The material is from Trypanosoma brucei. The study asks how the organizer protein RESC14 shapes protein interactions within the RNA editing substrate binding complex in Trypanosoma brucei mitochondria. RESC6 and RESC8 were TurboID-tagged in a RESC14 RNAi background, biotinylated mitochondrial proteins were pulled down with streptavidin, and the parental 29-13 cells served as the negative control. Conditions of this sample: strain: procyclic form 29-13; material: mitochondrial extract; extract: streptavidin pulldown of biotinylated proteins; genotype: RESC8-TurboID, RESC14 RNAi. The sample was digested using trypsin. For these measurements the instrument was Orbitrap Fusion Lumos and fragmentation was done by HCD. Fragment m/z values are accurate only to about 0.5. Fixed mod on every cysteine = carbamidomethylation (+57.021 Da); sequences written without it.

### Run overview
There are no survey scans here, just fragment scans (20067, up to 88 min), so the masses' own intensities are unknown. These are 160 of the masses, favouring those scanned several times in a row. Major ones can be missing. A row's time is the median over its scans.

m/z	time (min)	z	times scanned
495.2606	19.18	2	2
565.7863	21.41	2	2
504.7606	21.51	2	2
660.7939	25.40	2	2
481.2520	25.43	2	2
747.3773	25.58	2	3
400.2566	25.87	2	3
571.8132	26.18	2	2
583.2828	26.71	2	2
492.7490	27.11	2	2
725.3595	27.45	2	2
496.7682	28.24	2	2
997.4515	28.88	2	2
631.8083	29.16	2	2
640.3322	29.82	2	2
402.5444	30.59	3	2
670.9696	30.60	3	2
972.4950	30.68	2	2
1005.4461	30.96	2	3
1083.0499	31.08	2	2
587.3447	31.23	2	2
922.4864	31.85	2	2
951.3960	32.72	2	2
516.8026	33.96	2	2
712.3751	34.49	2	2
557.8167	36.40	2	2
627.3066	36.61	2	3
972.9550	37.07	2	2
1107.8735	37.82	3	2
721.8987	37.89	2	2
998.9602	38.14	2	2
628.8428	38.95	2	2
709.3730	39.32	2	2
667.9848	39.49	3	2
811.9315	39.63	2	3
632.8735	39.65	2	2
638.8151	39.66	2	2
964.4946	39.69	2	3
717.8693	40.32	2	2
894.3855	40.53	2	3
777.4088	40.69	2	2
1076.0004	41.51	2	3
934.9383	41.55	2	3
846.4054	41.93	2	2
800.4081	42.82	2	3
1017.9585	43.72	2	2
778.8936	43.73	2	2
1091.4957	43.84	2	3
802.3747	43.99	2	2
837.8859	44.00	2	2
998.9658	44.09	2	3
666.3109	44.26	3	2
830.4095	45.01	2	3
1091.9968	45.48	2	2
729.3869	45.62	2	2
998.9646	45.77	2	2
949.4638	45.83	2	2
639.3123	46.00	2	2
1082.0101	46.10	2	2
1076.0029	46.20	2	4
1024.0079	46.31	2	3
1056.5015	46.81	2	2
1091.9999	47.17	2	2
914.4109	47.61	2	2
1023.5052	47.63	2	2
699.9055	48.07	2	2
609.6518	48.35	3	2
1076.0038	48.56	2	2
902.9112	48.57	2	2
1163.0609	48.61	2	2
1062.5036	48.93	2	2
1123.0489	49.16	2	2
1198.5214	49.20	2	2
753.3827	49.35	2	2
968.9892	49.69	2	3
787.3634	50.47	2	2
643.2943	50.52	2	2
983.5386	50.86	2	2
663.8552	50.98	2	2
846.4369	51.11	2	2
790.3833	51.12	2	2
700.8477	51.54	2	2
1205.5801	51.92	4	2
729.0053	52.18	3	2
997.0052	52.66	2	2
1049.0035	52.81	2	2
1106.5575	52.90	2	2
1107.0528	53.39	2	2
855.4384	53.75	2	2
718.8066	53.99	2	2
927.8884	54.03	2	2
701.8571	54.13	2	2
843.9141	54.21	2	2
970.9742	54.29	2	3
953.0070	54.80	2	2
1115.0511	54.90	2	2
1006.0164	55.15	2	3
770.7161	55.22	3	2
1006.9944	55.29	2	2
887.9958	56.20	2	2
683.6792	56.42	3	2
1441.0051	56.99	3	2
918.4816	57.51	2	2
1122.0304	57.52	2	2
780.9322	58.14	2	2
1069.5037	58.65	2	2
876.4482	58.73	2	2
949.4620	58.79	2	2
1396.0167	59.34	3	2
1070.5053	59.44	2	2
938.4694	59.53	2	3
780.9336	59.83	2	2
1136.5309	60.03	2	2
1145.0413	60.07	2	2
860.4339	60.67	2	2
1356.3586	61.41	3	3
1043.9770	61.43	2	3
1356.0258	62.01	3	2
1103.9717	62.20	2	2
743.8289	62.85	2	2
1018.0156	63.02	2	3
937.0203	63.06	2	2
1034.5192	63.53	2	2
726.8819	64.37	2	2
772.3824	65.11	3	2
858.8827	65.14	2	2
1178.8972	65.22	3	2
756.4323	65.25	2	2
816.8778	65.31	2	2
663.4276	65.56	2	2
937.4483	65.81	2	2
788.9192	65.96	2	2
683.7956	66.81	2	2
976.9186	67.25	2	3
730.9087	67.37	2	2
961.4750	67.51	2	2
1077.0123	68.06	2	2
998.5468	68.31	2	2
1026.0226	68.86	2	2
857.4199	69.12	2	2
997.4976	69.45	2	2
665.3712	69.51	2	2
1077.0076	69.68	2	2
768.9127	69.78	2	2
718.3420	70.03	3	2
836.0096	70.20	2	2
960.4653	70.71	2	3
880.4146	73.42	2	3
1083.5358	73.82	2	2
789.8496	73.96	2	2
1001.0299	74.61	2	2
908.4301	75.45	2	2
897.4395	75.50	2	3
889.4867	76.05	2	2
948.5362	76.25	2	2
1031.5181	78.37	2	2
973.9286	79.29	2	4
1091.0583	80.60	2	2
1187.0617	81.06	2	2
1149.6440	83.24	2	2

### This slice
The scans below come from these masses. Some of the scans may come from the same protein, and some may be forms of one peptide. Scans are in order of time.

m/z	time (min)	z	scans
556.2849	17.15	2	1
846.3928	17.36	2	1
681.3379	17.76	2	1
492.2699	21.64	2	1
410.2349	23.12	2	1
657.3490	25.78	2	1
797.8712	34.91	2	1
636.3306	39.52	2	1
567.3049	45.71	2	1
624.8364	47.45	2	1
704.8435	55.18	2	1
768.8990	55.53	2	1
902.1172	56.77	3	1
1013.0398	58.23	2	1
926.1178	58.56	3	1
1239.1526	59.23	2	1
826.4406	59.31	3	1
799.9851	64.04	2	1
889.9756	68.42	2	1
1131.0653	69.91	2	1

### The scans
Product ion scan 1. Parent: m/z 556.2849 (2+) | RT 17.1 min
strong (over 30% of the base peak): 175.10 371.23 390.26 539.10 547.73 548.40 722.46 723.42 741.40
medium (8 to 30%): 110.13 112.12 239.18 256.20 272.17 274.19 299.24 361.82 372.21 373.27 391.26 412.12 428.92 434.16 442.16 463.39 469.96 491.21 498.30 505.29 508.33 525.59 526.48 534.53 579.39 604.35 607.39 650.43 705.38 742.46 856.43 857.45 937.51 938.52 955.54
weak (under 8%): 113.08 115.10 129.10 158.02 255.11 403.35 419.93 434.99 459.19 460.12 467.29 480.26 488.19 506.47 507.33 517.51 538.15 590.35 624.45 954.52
Peptide call: VRDHVDTNR (near certain)
Fragment assignments: 110.13 -> immonium H, 175.10 -> y1, 239.18 -> b2-NH3, 256.20 -> b2, 272.17 -> y2-NH3, 371.23 -> b3, 373.27 -> y3-NH3, 390.26 -> y3, 391.26 -> y3 isotope, 428.92 -> y7 2+, 480.26 -> a4, 488.19 -> y4-NH3, 491.21 -> b4-NH3, 505.29 -> y4, 506.47 -> y4 isotope, 508.33 -> b4, 547.73 -> precursor-H2O 2+, 579.39 -> a5, 590.35 -> b5-NH3, 604.35 -> y5, 607.39 -> b5, 705.38 -> b6-NH3, 722.46 -> b6, 723.42 -> b6 isotope, 741.40 -> y6, 742.46 -> y6 isotope, 856.43 -> y7, 857.45 -> y7 isotope, 937.51 -> b8, 938.52 -> b8 isotope

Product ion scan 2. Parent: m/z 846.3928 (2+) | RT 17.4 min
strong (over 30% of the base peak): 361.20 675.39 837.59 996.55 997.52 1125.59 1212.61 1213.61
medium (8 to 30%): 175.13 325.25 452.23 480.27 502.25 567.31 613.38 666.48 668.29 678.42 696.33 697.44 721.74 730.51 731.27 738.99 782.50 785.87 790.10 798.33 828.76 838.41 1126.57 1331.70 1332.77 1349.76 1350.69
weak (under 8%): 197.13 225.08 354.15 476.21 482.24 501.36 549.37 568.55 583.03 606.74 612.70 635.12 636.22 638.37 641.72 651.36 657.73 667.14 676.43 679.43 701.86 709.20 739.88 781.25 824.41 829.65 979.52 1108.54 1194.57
Peptide call: LTQHSEPTGQHDGER (near certain)
Fragment assignments: 175.13 -> y1, 197.13 -> b2-H2O, 325.25 -> b3-H2O, 361.20 -> y3, 476.21 -> y4, 480.27 -> b4, 549.37 -> b5-H2O, 567.31 -> b5, 613.38 -> y5, 666.48 -> b12 2+ or y12-H2O 2+, 675.39 -> y12 2+, 678.42 -> b6-H2O, 696.33 -> b6, 697.44 -> b6 isotope, 730.51 -> y13-H2O 2+, 790.10 -> y14 2+, 798.33 -> y7, 837.59 -> precursor-H2O 2+, 979.52 -> y9-NH3, 996.55 -> y9, 997.52 -> y9 isotope, 1108.54 -> y10-NH3, 1125.59 -> y10, 1126.57 -> y10 isotope, 1194.57 -> y11-H2O, 1212.61 -> y11, 1213.61 -> y11 isotope, 1331.70 -> b12, 1332.77 -> b12 isotope, 1349.76 -> y12, 1350.69 -> y12 isotope

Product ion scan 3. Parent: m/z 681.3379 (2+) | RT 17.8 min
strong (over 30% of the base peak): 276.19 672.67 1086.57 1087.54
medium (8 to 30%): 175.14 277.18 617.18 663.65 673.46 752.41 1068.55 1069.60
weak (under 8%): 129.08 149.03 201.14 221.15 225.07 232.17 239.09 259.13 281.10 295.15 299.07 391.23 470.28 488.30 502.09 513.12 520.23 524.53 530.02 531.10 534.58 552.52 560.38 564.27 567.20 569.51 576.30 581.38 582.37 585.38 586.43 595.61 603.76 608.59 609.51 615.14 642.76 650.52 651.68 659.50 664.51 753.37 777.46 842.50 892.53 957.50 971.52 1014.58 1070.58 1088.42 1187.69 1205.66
Peptide call: EAIRDKEEDTR (near certain)
Fragment assignments: 175.14 -> y1, 201.14 -> b2, 259.13 -> y2-NH3, 276.19 -> y2, 391.23 -> y3, 470.28 -> b4, 520.23 -> y4, 581.38 -> y9 2+, 585.38 -> b5, 586.43 -> b5 isotope, 617.18 -> y10 2+, 672.67 -> precursor-H2O 2+, 777.46 -> y6, 842.50 -> b7, 892.53 -> y7, 971.52 -> b8, 1068.55 -> b9-H2O, 1086.57 -> b9, 1087.54 -> b9 isotope, 1187.69 -> b10

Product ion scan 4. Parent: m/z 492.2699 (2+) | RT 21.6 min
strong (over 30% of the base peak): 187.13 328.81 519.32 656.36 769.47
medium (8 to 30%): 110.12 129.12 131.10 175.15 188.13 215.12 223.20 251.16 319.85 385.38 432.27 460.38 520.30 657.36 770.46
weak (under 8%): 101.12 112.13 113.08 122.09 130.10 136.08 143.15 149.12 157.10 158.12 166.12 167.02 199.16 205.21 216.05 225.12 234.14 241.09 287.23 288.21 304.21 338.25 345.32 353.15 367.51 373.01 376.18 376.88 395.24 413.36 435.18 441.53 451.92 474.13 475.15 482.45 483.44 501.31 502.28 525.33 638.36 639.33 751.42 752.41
Peptide call: TILHSQER (near certain)
Fragment assignments: 110.12 -> immonium H, 158.12 -> y1-NH3, 175.15 -> y1, 187.13 -> a2, 215.12 -> b2, 251.16 -> y4-H2O 2+, 287.23 -> y2-NH3, 304.21 -> y2, 319.85 -> y5-H2O 2+, 328.81 -> y5 2+, 385.38 -> y6 2+, 432.27 -> y3, 501.31 -> y4-H2O, 502.28 -> y4-NH3, 519.32 -> y4, 520.30 -> y4 isotope, 638.36 -> y5-H2O, 639.33 -> y5-NH3, 656.36 -> y5, 657.36 -> y5 isotope, 751.42 -> y6-H2O, 752.41 -> y6-NH3, 769.47 -> y6, 770.46 -> y6 isotope

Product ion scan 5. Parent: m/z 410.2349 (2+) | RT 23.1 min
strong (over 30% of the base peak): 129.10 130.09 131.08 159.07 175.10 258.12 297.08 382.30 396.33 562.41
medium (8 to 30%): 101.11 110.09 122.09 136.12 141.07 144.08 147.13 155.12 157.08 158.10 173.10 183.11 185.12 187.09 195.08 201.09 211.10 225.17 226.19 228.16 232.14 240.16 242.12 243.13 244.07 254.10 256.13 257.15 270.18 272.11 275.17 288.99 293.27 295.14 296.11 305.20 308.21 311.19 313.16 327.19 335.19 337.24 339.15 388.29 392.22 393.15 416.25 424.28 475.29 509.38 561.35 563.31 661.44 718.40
Peptide call: TGVSSLQK (near certain)
Fragment assignments: 129.10 -> y1-H2O, 131.08 -> a2, 141.07 -> b2-H2O, 147.13 -> y1, 159.07 -> b2, 240.16 -> b3-H2O, 257.15 -> y2-H2O, 258.12 -> b3, 275.17 -> y2, 327.19 -> b4-H2O, 388.29 -> y3, 475.29 -> y4, 562.41 -> y5, 563.31 -> y5 isotope, 661.44 -> y6, 718.40 -> y7

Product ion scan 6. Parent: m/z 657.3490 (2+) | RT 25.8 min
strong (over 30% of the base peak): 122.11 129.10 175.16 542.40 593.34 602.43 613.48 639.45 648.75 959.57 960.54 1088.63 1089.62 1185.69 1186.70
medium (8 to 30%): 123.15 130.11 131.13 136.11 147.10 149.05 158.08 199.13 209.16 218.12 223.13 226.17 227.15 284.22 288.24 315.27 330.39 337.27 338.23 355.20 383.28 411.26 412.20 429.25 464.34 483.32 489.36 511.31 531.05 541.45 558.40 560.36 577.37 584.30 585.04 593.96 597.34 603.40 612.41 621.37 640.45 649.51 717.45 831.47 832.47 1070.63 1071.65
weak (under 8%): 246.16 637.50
Peptide call: KPEGANDINSIR (near certain)
Fragment assignments: 175.16 -> y1, 209.16 -> b2-NH3, 226.17 -> b2, 288.24 -> y2, 337.27 -> b3-H2O, 355.20 -> b3, 412.20 -> b4, 483.32 -> b5, 489.36 -> y4, 593.34 -> y11 2+, 597.34 -> b6, 602.43 -> y5, 603.40 -> y5 isotope, 648.75 -> precursor-H2O 2+, 717.45 -> y6, 831.47 -> y7, 832.47 -> y7 isotope, 959.57 -> y9, 960.54 -> y9 isotope, 1070.63 -> y10-H2O, 1088.63 -> y10, 1089.62 -> y10 isotope, 1185.69 -> y11, 1186.70 -> y11 isotope

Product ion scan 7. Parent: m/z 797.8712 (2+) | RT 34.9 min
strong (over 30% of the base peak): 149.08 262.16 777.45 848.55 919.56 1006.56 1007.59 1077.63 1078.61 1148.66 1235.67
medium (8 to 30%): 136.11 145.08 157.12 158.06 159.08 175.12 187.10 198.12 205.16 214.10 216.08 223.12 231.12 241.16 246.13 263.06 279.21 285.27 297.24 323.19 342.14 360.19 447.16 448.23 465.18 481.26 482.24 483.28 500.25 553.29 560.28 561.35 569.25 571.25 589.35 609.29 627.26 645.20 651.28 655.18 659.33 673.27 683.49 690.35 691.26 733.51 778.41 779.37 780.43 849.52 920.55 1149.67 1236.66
Peptide call: SGSQSAASAASELADSR (near certain)
Fragment assignments: 145.08 -> b2, 157.12 -> y1-H2O, 175.12 -> y1, 214.10 -> b3-H2O, 262.16 -> y2, 342.14 -> b4-H2O, 360.19 -> b4, 447.16 -> b5, 448.23 -> y4, 500.25 -> b6-H2O, 561.35 -> y5, 571.25 -> b7-H2O, 589.35 -> b7, 659.33 -> b8-NH3, 690.35 -> y6, 777.45 -> y7, 778.41 -> y7 isotope, 848.55 -> y8, 849.52 -> y8 isotope, 919.56 -> y9, 920.55 -> y9 isotope, 1006.56 -> y10, 1007.59 -> y10 isotope, 1077.63 -> y11, 1078.61 -> y11 isotope, 1148.66 -> y12, 1149.67 -> y12 isotope, 1235.67 -> y13, 1236.66 -> y13 isotope

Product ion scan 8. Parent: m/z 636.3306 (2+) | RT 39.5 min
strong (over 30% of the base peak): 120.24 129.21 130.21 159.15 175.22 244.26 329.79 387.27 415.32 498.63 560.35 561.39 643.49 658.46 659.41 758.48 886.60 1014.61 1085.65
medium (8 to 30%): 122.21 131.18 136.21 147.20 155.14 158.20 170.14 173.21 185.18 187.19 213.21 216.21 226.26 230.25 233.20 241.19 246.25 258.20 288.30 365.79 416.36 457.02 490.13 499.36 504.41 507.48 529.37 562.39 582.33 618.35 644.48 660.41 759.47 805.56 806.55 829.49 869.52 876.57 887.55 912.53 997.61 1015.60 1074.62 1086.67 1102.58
Peptide call: WAQQDNLQLR (near certain)
Fragment assignments: 158.20 -> y1-NH3, 175.22 -> y1, 230.25 -> a2, 258.20 -> b2, 288.30 -> y2, 416.36 -> y3, 529.37 -> y4, 643.49 -> y5, 644.48 -> y5 isotope, 758.48 -> y6, 759.47 -> y6 isotope, 869.52 -> y7-NH3, 886.60 -> y7, 887.55 -> y7 isotope, 997.61 -> y8-NH3, 1014.61 -> y8, 1015.60 -> y8 isotope, 1085.65 -> y9, 1086.67 -> y9 isotope

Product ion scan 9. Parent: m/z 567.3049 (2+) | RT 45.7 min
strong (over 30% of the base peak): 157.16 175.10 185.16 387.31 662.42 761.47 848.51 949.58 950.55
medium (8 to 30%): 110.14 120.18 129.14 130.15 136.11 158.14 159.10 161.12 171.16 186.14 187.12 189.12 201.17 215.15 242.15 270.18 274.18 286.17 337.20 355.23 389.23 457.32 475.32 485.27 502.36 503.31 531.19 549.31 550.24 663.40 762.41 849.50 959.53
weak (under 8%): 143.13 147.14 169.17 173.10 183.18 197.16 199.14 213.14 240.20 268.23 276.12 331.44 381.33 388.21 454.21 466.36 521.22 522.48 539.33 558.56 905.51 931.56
Peptide call: ALTSVCDIVR (near certain)
Fragment assignments: 157.16 -> a2, 175.10 -> y1, 185.16 -> b2, 268.23 -> b3-H2O, 274.18 -> y2, 286.17 -> b3, 355.23 -> b4-H2O, 381.33 -> y6 2+, 387.31 -> y3, 388.21 -> y3 isotope, 454.21 -> b5-H2O, 466.36 -> y8-H2O 2+, 475.32 -> y8 2+, 485.27 -> y4-NH3, 502.36 -> y4, 558.56 -> precursor-H2O 2+, 662.42 -> y5, 663.40 -> y5 isotope, 761.47 -> y6, 762.41 -> y6 isotope, 848.51 -> y7, 849.50 -> y7 isotope, 949.58 -> y8, 950.55 -> y8 isotope, 959.53 -> b9

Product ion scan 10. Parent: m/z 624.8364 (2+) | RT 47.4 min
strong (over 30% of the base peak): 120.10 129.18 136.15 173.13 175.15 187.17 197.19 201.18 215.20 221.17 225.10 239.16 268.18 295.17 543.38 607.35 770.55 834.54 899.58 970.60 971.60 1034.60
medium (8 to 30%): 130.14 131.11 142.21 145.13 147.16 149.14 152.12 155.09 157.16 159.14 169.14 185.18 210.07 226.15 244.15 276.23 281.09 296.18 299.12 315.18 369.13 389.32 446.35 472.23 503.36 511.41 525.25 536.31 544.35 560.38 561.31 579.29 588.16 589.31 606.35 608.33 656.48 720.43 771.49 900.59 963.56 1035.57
Peptide call: LTAENIAM[Oxidation]LTR (near certain)
Fragment assignments: 157.16 -> y1-H2O, 175.15 -> y1, 187.17 -> a2, 197.19 -> b2-H2O, 215.20 -> b2, 268.18 -> b3-H2O, 276.23 -> y2, 389.32 -> y3, 536.31 -> y4, 589.31 -> y5-H2O, 607.35 -> y5, 608.33 -> y5 isotope, 720.43 -> y6, 834.54 -> y7, 963.56 -> y8, 1034.60 -> y9, 1035.57 -> y9 isotope

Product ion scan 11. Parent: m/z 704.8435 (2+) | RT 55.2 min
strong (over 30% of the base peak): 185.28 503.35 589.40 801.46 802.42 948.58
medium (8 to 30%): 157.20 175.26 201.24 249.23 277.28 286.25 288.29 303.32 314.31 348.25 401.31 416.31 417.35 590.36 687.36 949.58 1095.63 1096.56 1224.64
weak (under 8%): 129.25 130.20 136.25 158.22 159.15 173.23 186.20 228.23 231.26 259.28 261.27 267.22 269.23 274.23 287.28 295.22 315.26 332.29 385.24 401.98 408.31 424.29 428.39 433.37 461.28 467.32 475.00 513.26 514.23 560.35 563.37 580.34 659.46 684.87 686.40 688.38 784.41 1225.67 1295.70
Peptide call: LAEFFPDGDELR (near certain)
Fragment assignments: 157.20 -> a2 or y1-H2O, 175.26 -> y1, 185.28 -> b2, 286.25 -> a3, 288.29 -> y2, 314.31 -> b3, 401.31 -> y7 2+, 417.35 -> y3, 433.37 -> a4, 461.28 -> b4, 475.00 -> y8 2+, 580.34 -> a5, 589.40 -> y5, 686.40 -> y6-H2O, 687.36 -> y6-NH3 or b6-H2O, 784.41 -> y7-NH3, 801.46 -> y7, 802.42 -> y7 isotope, 948.58 -> y8, 949.58 -> y8 isotope, 1095.63 -> y9, 1096.56 -> y9 isotope, 1224.64 -> y10, 1225.67 -> y10 isotope, 1295.70 -> y11

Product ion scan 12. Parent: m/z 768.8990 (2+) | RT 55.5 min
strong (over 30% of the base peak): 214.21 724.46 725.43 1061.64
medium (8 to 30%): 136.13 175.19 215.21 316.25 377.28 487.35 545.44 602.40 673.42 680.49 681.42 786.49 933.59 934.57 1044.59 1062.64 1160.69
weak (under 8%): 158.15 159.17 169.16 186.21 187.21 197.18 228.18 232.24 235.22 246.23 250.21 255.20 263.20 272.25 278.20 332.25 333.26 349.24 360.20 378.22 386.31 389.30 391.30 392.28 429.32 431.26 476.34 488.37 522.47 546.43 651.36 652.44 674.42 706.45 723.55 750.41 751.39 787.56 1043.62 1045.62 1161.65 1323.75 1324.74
Peptide call: VNYVQFLADTNPR (near certain)
Fragment assignments: 136.13 -> immonium Y, 158.15 -> y1-NH3, 175.19 -> y1, 186.21 -> a2, 197.18 -> b2-NH3, 214.21 -> b2, 255.20 -> y2-NH3, 272.25 -> y2, 349.24 -> a3, 360.20 -> b3-NH3, 377.28 -> b3, 378.22 -> b3 isotope, 386.31 -> y3, 476.34 -> b4, 487.35 -> y4, 488.37 -> y4 isotope, 602.40 -> y5, 673.42 -> y6, 674.42 -> y6 isotope, 723.55 -> a6, 751.39 -> b6, 786.49 -> y7, 787.56 -> y7 isotope, 933.59 -> y8, 934.57 -> y8 isotope, 1043.62 -> y9-H2O, 1044.59 -> y9-NH3, 1045.62 -> y9-NH3 isotope, 1061.64 -> y9, 1062.64 -> y9 isotope, 1160.69 -> y10, 1161.65 -> y10 isotope, 1323.75 -> y11, 1324.74 -> y11 isotope

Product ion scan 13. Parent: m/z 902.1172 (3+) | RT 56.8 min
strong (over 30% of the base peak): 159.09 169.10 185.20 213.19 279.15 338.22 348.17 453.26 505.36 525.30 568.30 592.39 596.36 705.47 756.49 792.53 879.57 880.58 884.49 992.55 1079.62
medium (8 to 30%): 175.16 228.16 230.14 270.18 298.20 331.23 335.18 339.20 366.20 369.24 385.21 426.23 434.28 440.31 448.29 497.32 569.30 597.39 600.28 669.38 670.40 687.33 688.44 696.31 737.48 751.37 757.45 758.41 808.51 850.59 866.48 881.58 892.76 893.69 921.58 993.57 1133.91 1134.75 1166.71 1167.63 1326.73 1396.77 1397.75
Peptide call: VLIPAEAGVAPDGTSCSSLSSLSAVCR (near certain)
Fragment assignments: 175.16 -> y1, 185.20 -> a2, 213.19 -> b2, 335.18 -> y2, 434.28 -> y3, 440.31 -> y8 2+, 505.36 -> y4, 592.39 -> y5, 688.44 -> y6-NH3, 705.47 -> y6, 792.53 -> y7, 850.59 -> b9, 879.57 -> y8, 880.58 -> y8 isotope, 892.76 -> y17 2+, 921.58 -> b10, 992.55 -> y9, 993.57 -> y9 isotope, 1079.62 -> y10, 1166.71 -> y11, 1167.63 -> y11 isotope, 1326.73 -> y12

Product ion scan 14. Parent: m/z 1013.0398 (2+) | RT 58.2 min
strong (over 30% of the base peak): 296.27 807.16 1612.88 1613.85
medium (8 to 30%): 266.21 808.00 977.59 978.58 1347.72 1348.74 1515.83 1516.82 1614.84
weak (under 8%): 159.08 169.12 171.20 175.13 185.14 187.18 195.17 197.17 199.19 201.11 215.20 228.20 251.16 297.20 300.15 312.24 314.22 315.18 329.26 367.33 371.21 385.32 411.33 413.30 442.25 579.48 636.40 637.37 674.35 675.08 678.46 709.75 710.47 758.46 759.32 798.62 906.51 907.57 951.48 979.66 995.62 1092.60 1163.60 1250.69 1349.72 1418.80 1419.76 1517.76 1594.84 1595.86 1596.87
Peptide call: LTVVPPAPSADAPFMEQVR (very likely)
Fragment assignments: 175.13 -> y1, 187.18 -> a2, 197.17 -> b2-H2O, 215.20 -> b2, 296.27 -> b3-H2O, 314.22 -> b3, 413.30 -> b4, 579.48 -> a6, 674.35 -> y12 2+, 678.46 -> b7, 807.16 -> y15 2+, 906.51 -> y7, 907.57 -> y7 isotope, 977.59 -> y8, 978.58 -> y8 isotope, 1092.60 -> y9, 1163.60 -> y10, 1250.69 -> y11, 1347.72 -> y12, 1348.74 -> y12 isotope, 1418.80 -> y13, 1419.76 -> y13 isotope, 1515.83 -> y14, 1516.82 -> y14 isotope, 1594.84 -> y15-H2O, 1612.88 -> y15, 1613.85 -> y15 isotope

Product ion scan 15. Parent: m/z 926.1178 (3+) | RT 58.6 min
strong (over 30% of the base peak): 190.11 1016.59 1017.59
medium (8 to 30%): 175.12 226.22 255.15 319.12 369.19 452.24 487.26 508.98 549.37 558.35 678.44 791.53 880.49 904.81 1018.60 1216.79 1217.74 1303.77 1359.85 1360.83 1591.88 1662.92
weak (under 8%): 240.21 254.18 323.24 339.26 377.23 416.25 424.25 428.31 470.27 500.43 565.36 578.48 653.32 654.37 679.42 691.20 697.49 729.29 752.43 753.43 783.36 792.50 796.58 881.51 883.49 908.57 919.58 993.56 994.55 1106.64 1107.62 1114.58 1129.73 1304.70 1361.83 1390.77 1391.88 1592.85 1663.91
Peptide call: [Acetyl]-M[Oxidation]EPAAETINVASNSSSLPQLETATTR (near certain)
Fragment assignments: 175.12 -> y1, 190.11 -> b1, 319.12 -> b2, 377.23 -> y3, 416.25 -> b3, 487.26 -> b4, 508.98 -> y9 2+, 549.37 -> y5, 558.35 -> b5, 565.36 -> y10 2+, 678.44 -> y6, 679.42 -> y6 isotope, 791.53 -> y7, 792.50 -> y7 isotope, 796.58 -> y15 2+, 883.49 -> b8-H2O, 919.58 -> y8, 993.56 -> b19 2+, 1016.59 -> y9, 1017.59 -> y9 isotope, 1114.58 -> b10, 1129.73 -> y10, 1216.79 -> y11, 1217.74 -> y11 isotope, 1303.77 -> y12, 1304.70 -> y12 isotope, 1390.77 -> y13, 1391.88 -> y13 isotope, 1591.88 -> y15, 1592.85 -> y15 isotope, 1662.92 -> y16, 1663.91 -> y16 isotope

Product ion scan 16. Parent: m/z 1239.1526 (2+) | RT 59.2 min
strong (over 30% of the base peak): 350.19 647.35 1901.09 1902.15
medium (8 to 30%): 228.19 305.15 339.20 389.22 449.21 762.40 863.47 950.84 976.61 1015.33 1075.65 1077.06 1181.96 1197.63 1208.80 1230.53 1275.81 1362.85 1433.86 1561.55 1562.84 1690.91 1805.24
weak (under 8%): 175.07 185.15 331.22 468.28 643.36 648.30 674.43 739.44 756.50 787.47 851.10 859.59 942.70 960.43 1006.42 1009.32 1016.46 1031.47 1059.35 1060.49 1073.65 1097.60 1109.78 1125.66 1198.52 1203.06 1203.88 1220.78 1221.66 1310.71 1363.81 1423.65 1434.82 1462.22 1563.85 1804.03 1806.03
Peptide call: DAYVKPLQEASSIVLTDGASTGVR (near certain)
Fragment assignments: 175.07 -> y1, 331.22 -> y3, 350.19 -> b3, 449.21 -> b4, 647.35 -> y7, 648.30 -> y7 isotope, 674.43 -> b6, 762.40 -> y8, 787.47 -> b7, 863.47 -> y9, 976.61 -> y10, 1015.33 -> y20 2+, 1075.65 -> y11, 1097.60 -> b10-H2O, 1181.96 -> y23 2+, 1230.53 -> precursor-H2O 2+, 1275.81 -> y13, 1362.85 -> y14, 1363.81 -> y14 isotope, 1433.86 -> y15, 1434.82 -> y15 isotope, 1562.84 -> y16, 1563.85 -> y16 isotope, 1690.91 -> y17, 1804.03 -> y18, 1901.09 -> y19, 1902.15 -> y19 isotope

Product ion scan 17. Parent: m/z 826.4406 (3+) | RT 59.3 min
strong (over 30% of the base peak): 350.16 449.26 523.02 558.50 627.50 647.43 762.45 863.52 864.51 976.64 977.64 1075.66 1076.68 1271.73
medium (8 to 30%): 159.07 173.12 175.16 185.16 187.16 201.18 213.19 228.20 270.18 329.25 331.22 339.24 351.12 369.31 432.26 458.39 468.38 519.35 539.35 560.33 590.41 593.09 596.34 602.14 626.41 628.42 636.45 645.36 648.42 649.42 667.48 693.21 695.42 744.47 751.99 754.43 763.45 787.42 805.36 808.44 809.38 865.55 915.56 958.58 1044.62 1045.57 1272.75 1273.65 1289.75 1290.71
The same neutral mass as scan 16, in a different charge state and at about the same time. Shared peaks include that scan's b7, y1, y3, y7, y8, y9, y10 and y11.
Peptide call: DAYVKPLQEASSIVLTDGASTGVR (near certain)
Fragment assignments: 159.07 -> a2, 175.16 -> y1, 187.16 -> b2, 331.22 -> y3, 350.16 -> b3, 351.12 -> b3 isotope, 432.26 -> y4 or y9 2+, 449.26 -> b4, 458.39 -> b8 2+, 519.35 -> y5, 523.02 -> b9 2+, 558.50 -> b10 2+, 560.33 -> b5-NH3, 590.41 -> y6, 602.14 -> b11 2+, 636.45 -> b12-H2O 2+, 645.36 -> b12 2+, 647.43 -> y7, 648.42 -> y7 isotope, 744.47 -> y8-H2O, 762.45 -> y8, 763.45 -> y8 isotope, 787.42 -> b7, 863.52 -> y9, 864.51 -> y9 isotope, 915.56 -> b8, 958.58 -> y10-H2O, 976.64 -> y10, 977.64 -> y10 isotope, 1044.62 -> b9, 1045.57 -> b9 isotope, 1075.66 -> y11, 1076.68 -> y11 isotope, 1271.73 -> b12-H2O, 1272.75 -> b12-H2O isotope, 1289.75 -> b12, 1290.71 -> b12 isotope

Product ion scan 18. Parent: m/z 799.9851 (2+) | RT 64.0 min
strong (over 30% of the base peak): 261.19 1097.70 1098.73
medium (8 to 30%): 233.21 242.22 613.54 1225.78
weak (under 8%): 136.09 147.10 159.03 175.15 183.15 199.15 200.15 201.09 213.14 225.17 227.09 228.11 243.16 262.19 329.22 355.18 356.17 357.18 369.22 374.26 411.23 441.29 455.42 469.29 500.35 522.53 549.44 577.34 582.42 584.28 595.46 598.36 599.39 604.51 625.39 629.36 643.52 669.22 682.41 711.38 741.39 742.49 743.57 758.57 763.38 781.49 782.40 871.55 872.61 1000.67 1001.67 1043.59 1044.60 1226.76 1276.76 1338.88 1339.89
Peptide call: IFLKPEEIELLVR (near certain)
Fragment assignments: 175.15 -> y1, 233.21 -> a2, 261.19 -> b2, 356.17 -> b3-H2O, 369.22 -> y3-H2O, 374.26 -> b3, 500.35 -> y4, 549.44 -> y9 2+, 582.42 -> b5-NH3, 599.39 -> b5, 613.54 -> y10 2+, 629.36 -> y5, 711.38 -> b6-NH3, 742.49 -> y6, 871.55 -> y7, 872.61 -> y7 isotope, 1000.67 -> y8, 1001.67 -> y8 isotope, 1097.70 -> y9, 1098.73 -> y9 isotope, 1225.78 -> y10, 1226.76 -> y10 isotope, 1338.88 -> y11, 1339.89 -> y11 isotope

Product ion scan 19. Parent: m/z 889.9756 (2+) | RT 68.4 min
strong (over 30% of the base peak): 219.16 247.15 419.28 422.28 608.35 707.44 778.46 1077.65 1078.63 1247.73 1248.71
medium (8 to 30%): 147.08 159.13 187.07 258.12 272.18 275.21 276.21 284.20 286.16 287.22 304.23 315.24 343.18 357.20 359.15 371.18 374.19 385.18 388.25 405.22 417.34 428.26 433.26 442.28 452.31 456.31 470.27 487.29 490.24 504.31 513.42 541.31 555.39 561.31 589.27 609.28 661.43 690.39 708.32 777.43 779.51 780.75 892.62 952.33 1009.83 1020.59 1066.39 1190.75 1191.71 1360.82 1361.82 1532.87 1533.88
Peptide call: FVGDIGLGELAVGEFQK (near certain)
Fragment assignments: 147.08 -> y1, 219.16 -> a2, 247.15 -> b2, 275.21 -> y2, 276.21 -> a3, 286.16 -> b3-H2O, 304.23 -> b3, 405.22 -> y3-NH3, 419.28 -> b4, 422.28 -> y3, 504.31 -> a5, 561.31 -> a6, 589.27 -> b6, 608.35 -> y5, 609.28 -> y5 isotope, 690.39 -> y6-NH3, 707.44 -> y6, 708.32 -> y6 isotope, 778.46 -> y7, 779.51 -> y7 isotope, 1020.59 -> y9, 1077.65 -> y10, 1078.63 -> y10 isotope, 1190.75 -> y11, 1191.71 -> y11 isotope, 1247.73 -> y12, 1248.71 -> y12 isotope, 1360.82 -> y13, 1361.82 -> y13 isotope, 1532.87 -> y15, 1533.88 -> y15 isotope

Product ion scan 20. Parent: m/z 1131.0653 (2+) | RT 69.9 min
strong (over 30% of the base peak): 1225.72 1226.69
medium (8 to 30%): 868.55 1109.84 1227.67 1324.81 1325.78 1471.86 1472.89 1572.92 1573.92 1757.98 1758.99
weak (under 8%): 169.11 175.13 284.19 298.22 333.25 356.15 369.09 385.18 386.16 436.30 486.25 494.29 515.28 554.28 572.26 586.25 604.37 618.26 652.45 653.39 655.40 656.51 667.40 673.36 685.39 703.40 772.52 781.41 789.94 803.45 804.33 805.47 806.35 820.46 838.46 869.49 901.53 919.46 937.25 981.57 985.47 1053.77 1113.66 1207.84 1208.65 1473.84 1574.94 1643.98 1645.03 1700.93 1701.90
Peptide call: VSESTGGATFVPFLSEASGYVR (near certain)
Fragment assignments: 169.11 -> b2-H2O, 175.13 -> y1, 298.22 -> b3-H2O, 385.18 -> b4-H2O, 486.25 -> b5-H2O, 494.29 -> y4, 618.26 -> b7, 652.45 -> y6, 772.52 -> b9-H2O, 781.41 -> y7, 868.55 -> y8, 869.49 -> y8 isotope, 919.46 -> b10-H2O, 981.57 -> y9, 1207.84 -> y11-H2O, 1208.65 -> y11-NH3, 1225.72 -> y11, 1226.69 -> y11 isotope, 1324.81 -> y12, 1325.78 -> y12 isotope, 1471.86 -> y13, 1472.89 -> y13 isotope, 1572.92 -> y14, 1573.92 -> y14 isotope, 1643.98 -> y15, 1645.03 -> y15 isotope, 1700.93 -> y16, 1701.90 -> y16 isotope, 1757.98 -> y17, 1758.99 -> y17 isotope

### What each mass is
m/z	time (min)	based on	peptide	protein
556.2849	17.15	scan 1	VRDHVDTNR	EF-hand domain-containing protein (Q385C3)
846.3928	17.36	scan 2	LTQHSEPTGQHDGER	Tb04.2H8.550
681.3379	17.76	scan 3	EAIRDKEEDTR	Tb08.4A8.250
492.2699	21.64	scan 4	TILHSQER	Tb08.12O16.210
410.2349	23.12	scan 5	TGVSSLQK	Tb08.4A8.250
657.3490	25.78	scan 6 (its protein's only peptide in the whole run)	KPEGANDINSIR	Nodulin-like domain-containing protein (Q385B2) (rests on one peptide)
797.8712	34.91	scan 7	SGSQSAASAASELADSR	Tb08.28A12.320
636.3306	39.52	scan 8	WAQQDNLQLR	Tb08.4A8.250
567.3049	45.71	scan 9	ALTSVCDIVR	Tb08.12O16.210
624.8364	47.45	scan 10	LTAENIAM[Oxidation]LTR	EF-hand domain-containing protein (Q385C3)
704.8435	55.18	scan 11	LAEFFPDGDELR	EF-hand domain-containing protein (Q385C3)
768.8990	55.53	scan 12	VNYVQFLADTNPR	EF-hand domain-containing protein (Q385C3)
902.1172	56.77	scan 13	VLIPAEAGVAPDGTSCSSLSSLSAVCR	Tb04.2H8.550
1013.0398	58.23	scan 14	LTVVPPAPSADAPFMEQVR	Tb08.12O16.210
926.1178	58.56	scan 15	[Acetyl]-M[Oxidation]EPAAETINVASNSSSLPQLETATTR	Tb08.4A8.250
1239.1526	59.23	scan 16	DAYVKPLQEASSIVLTDGASTGVR	Alanine aminotransferase, putative (Q4GYI2)
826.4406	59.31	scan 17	DAYVKPLQEASSIVLTDGASTGVR	Alanine aminotransferase, putative (Q4GYI2)
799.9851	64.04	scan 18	IFLKPEEIELLVR	EF-hand domain-containing protein (Q385C3)
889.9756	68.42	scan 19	FVGDIGLGELAVGEFQK	EF-hand domain-containing protein (Q385C3)
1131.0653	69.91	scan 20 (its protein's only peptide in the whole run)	VSESTGGATFVPFLSEASGYVR	Tb07.15M23.280 (rests on one peptide)

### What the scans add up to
- Scans 1, 10, 11, 12, 18 and 19: 6 peptides of EF-hand domain-containing protein (Tb11.02.4320, Q385C3). These scans cover residues 280-290, 312-324, 409-421, 547-555, 685-701 and 752-763 of its 954 residues.
- Scans 2 and 13: 2 peptides of Dihydroxyacetone phosphate acyltransferase, putative (Tb04.2H8.550, Q583Z3). These scans cover residues 70-96 and 403-417 of its 1242 residues.
- Scans 3, 5, 8 and 15: 4 peptides of Flagellar protofilament ribbon protein, putative (Tb08.4A8.250, Q57UY7). These scans cover residues 1-26, 144-151, 238-248 and 318-327 of its 385 residues.
- Scans 4, 9 and 14: 3 peptides of Cation-transporting ATPase, putative (Tb08.12O16.210, Q57YG5). These scans cover residues 381-388, 921-939 and 1025-1034 of its 1261 residues.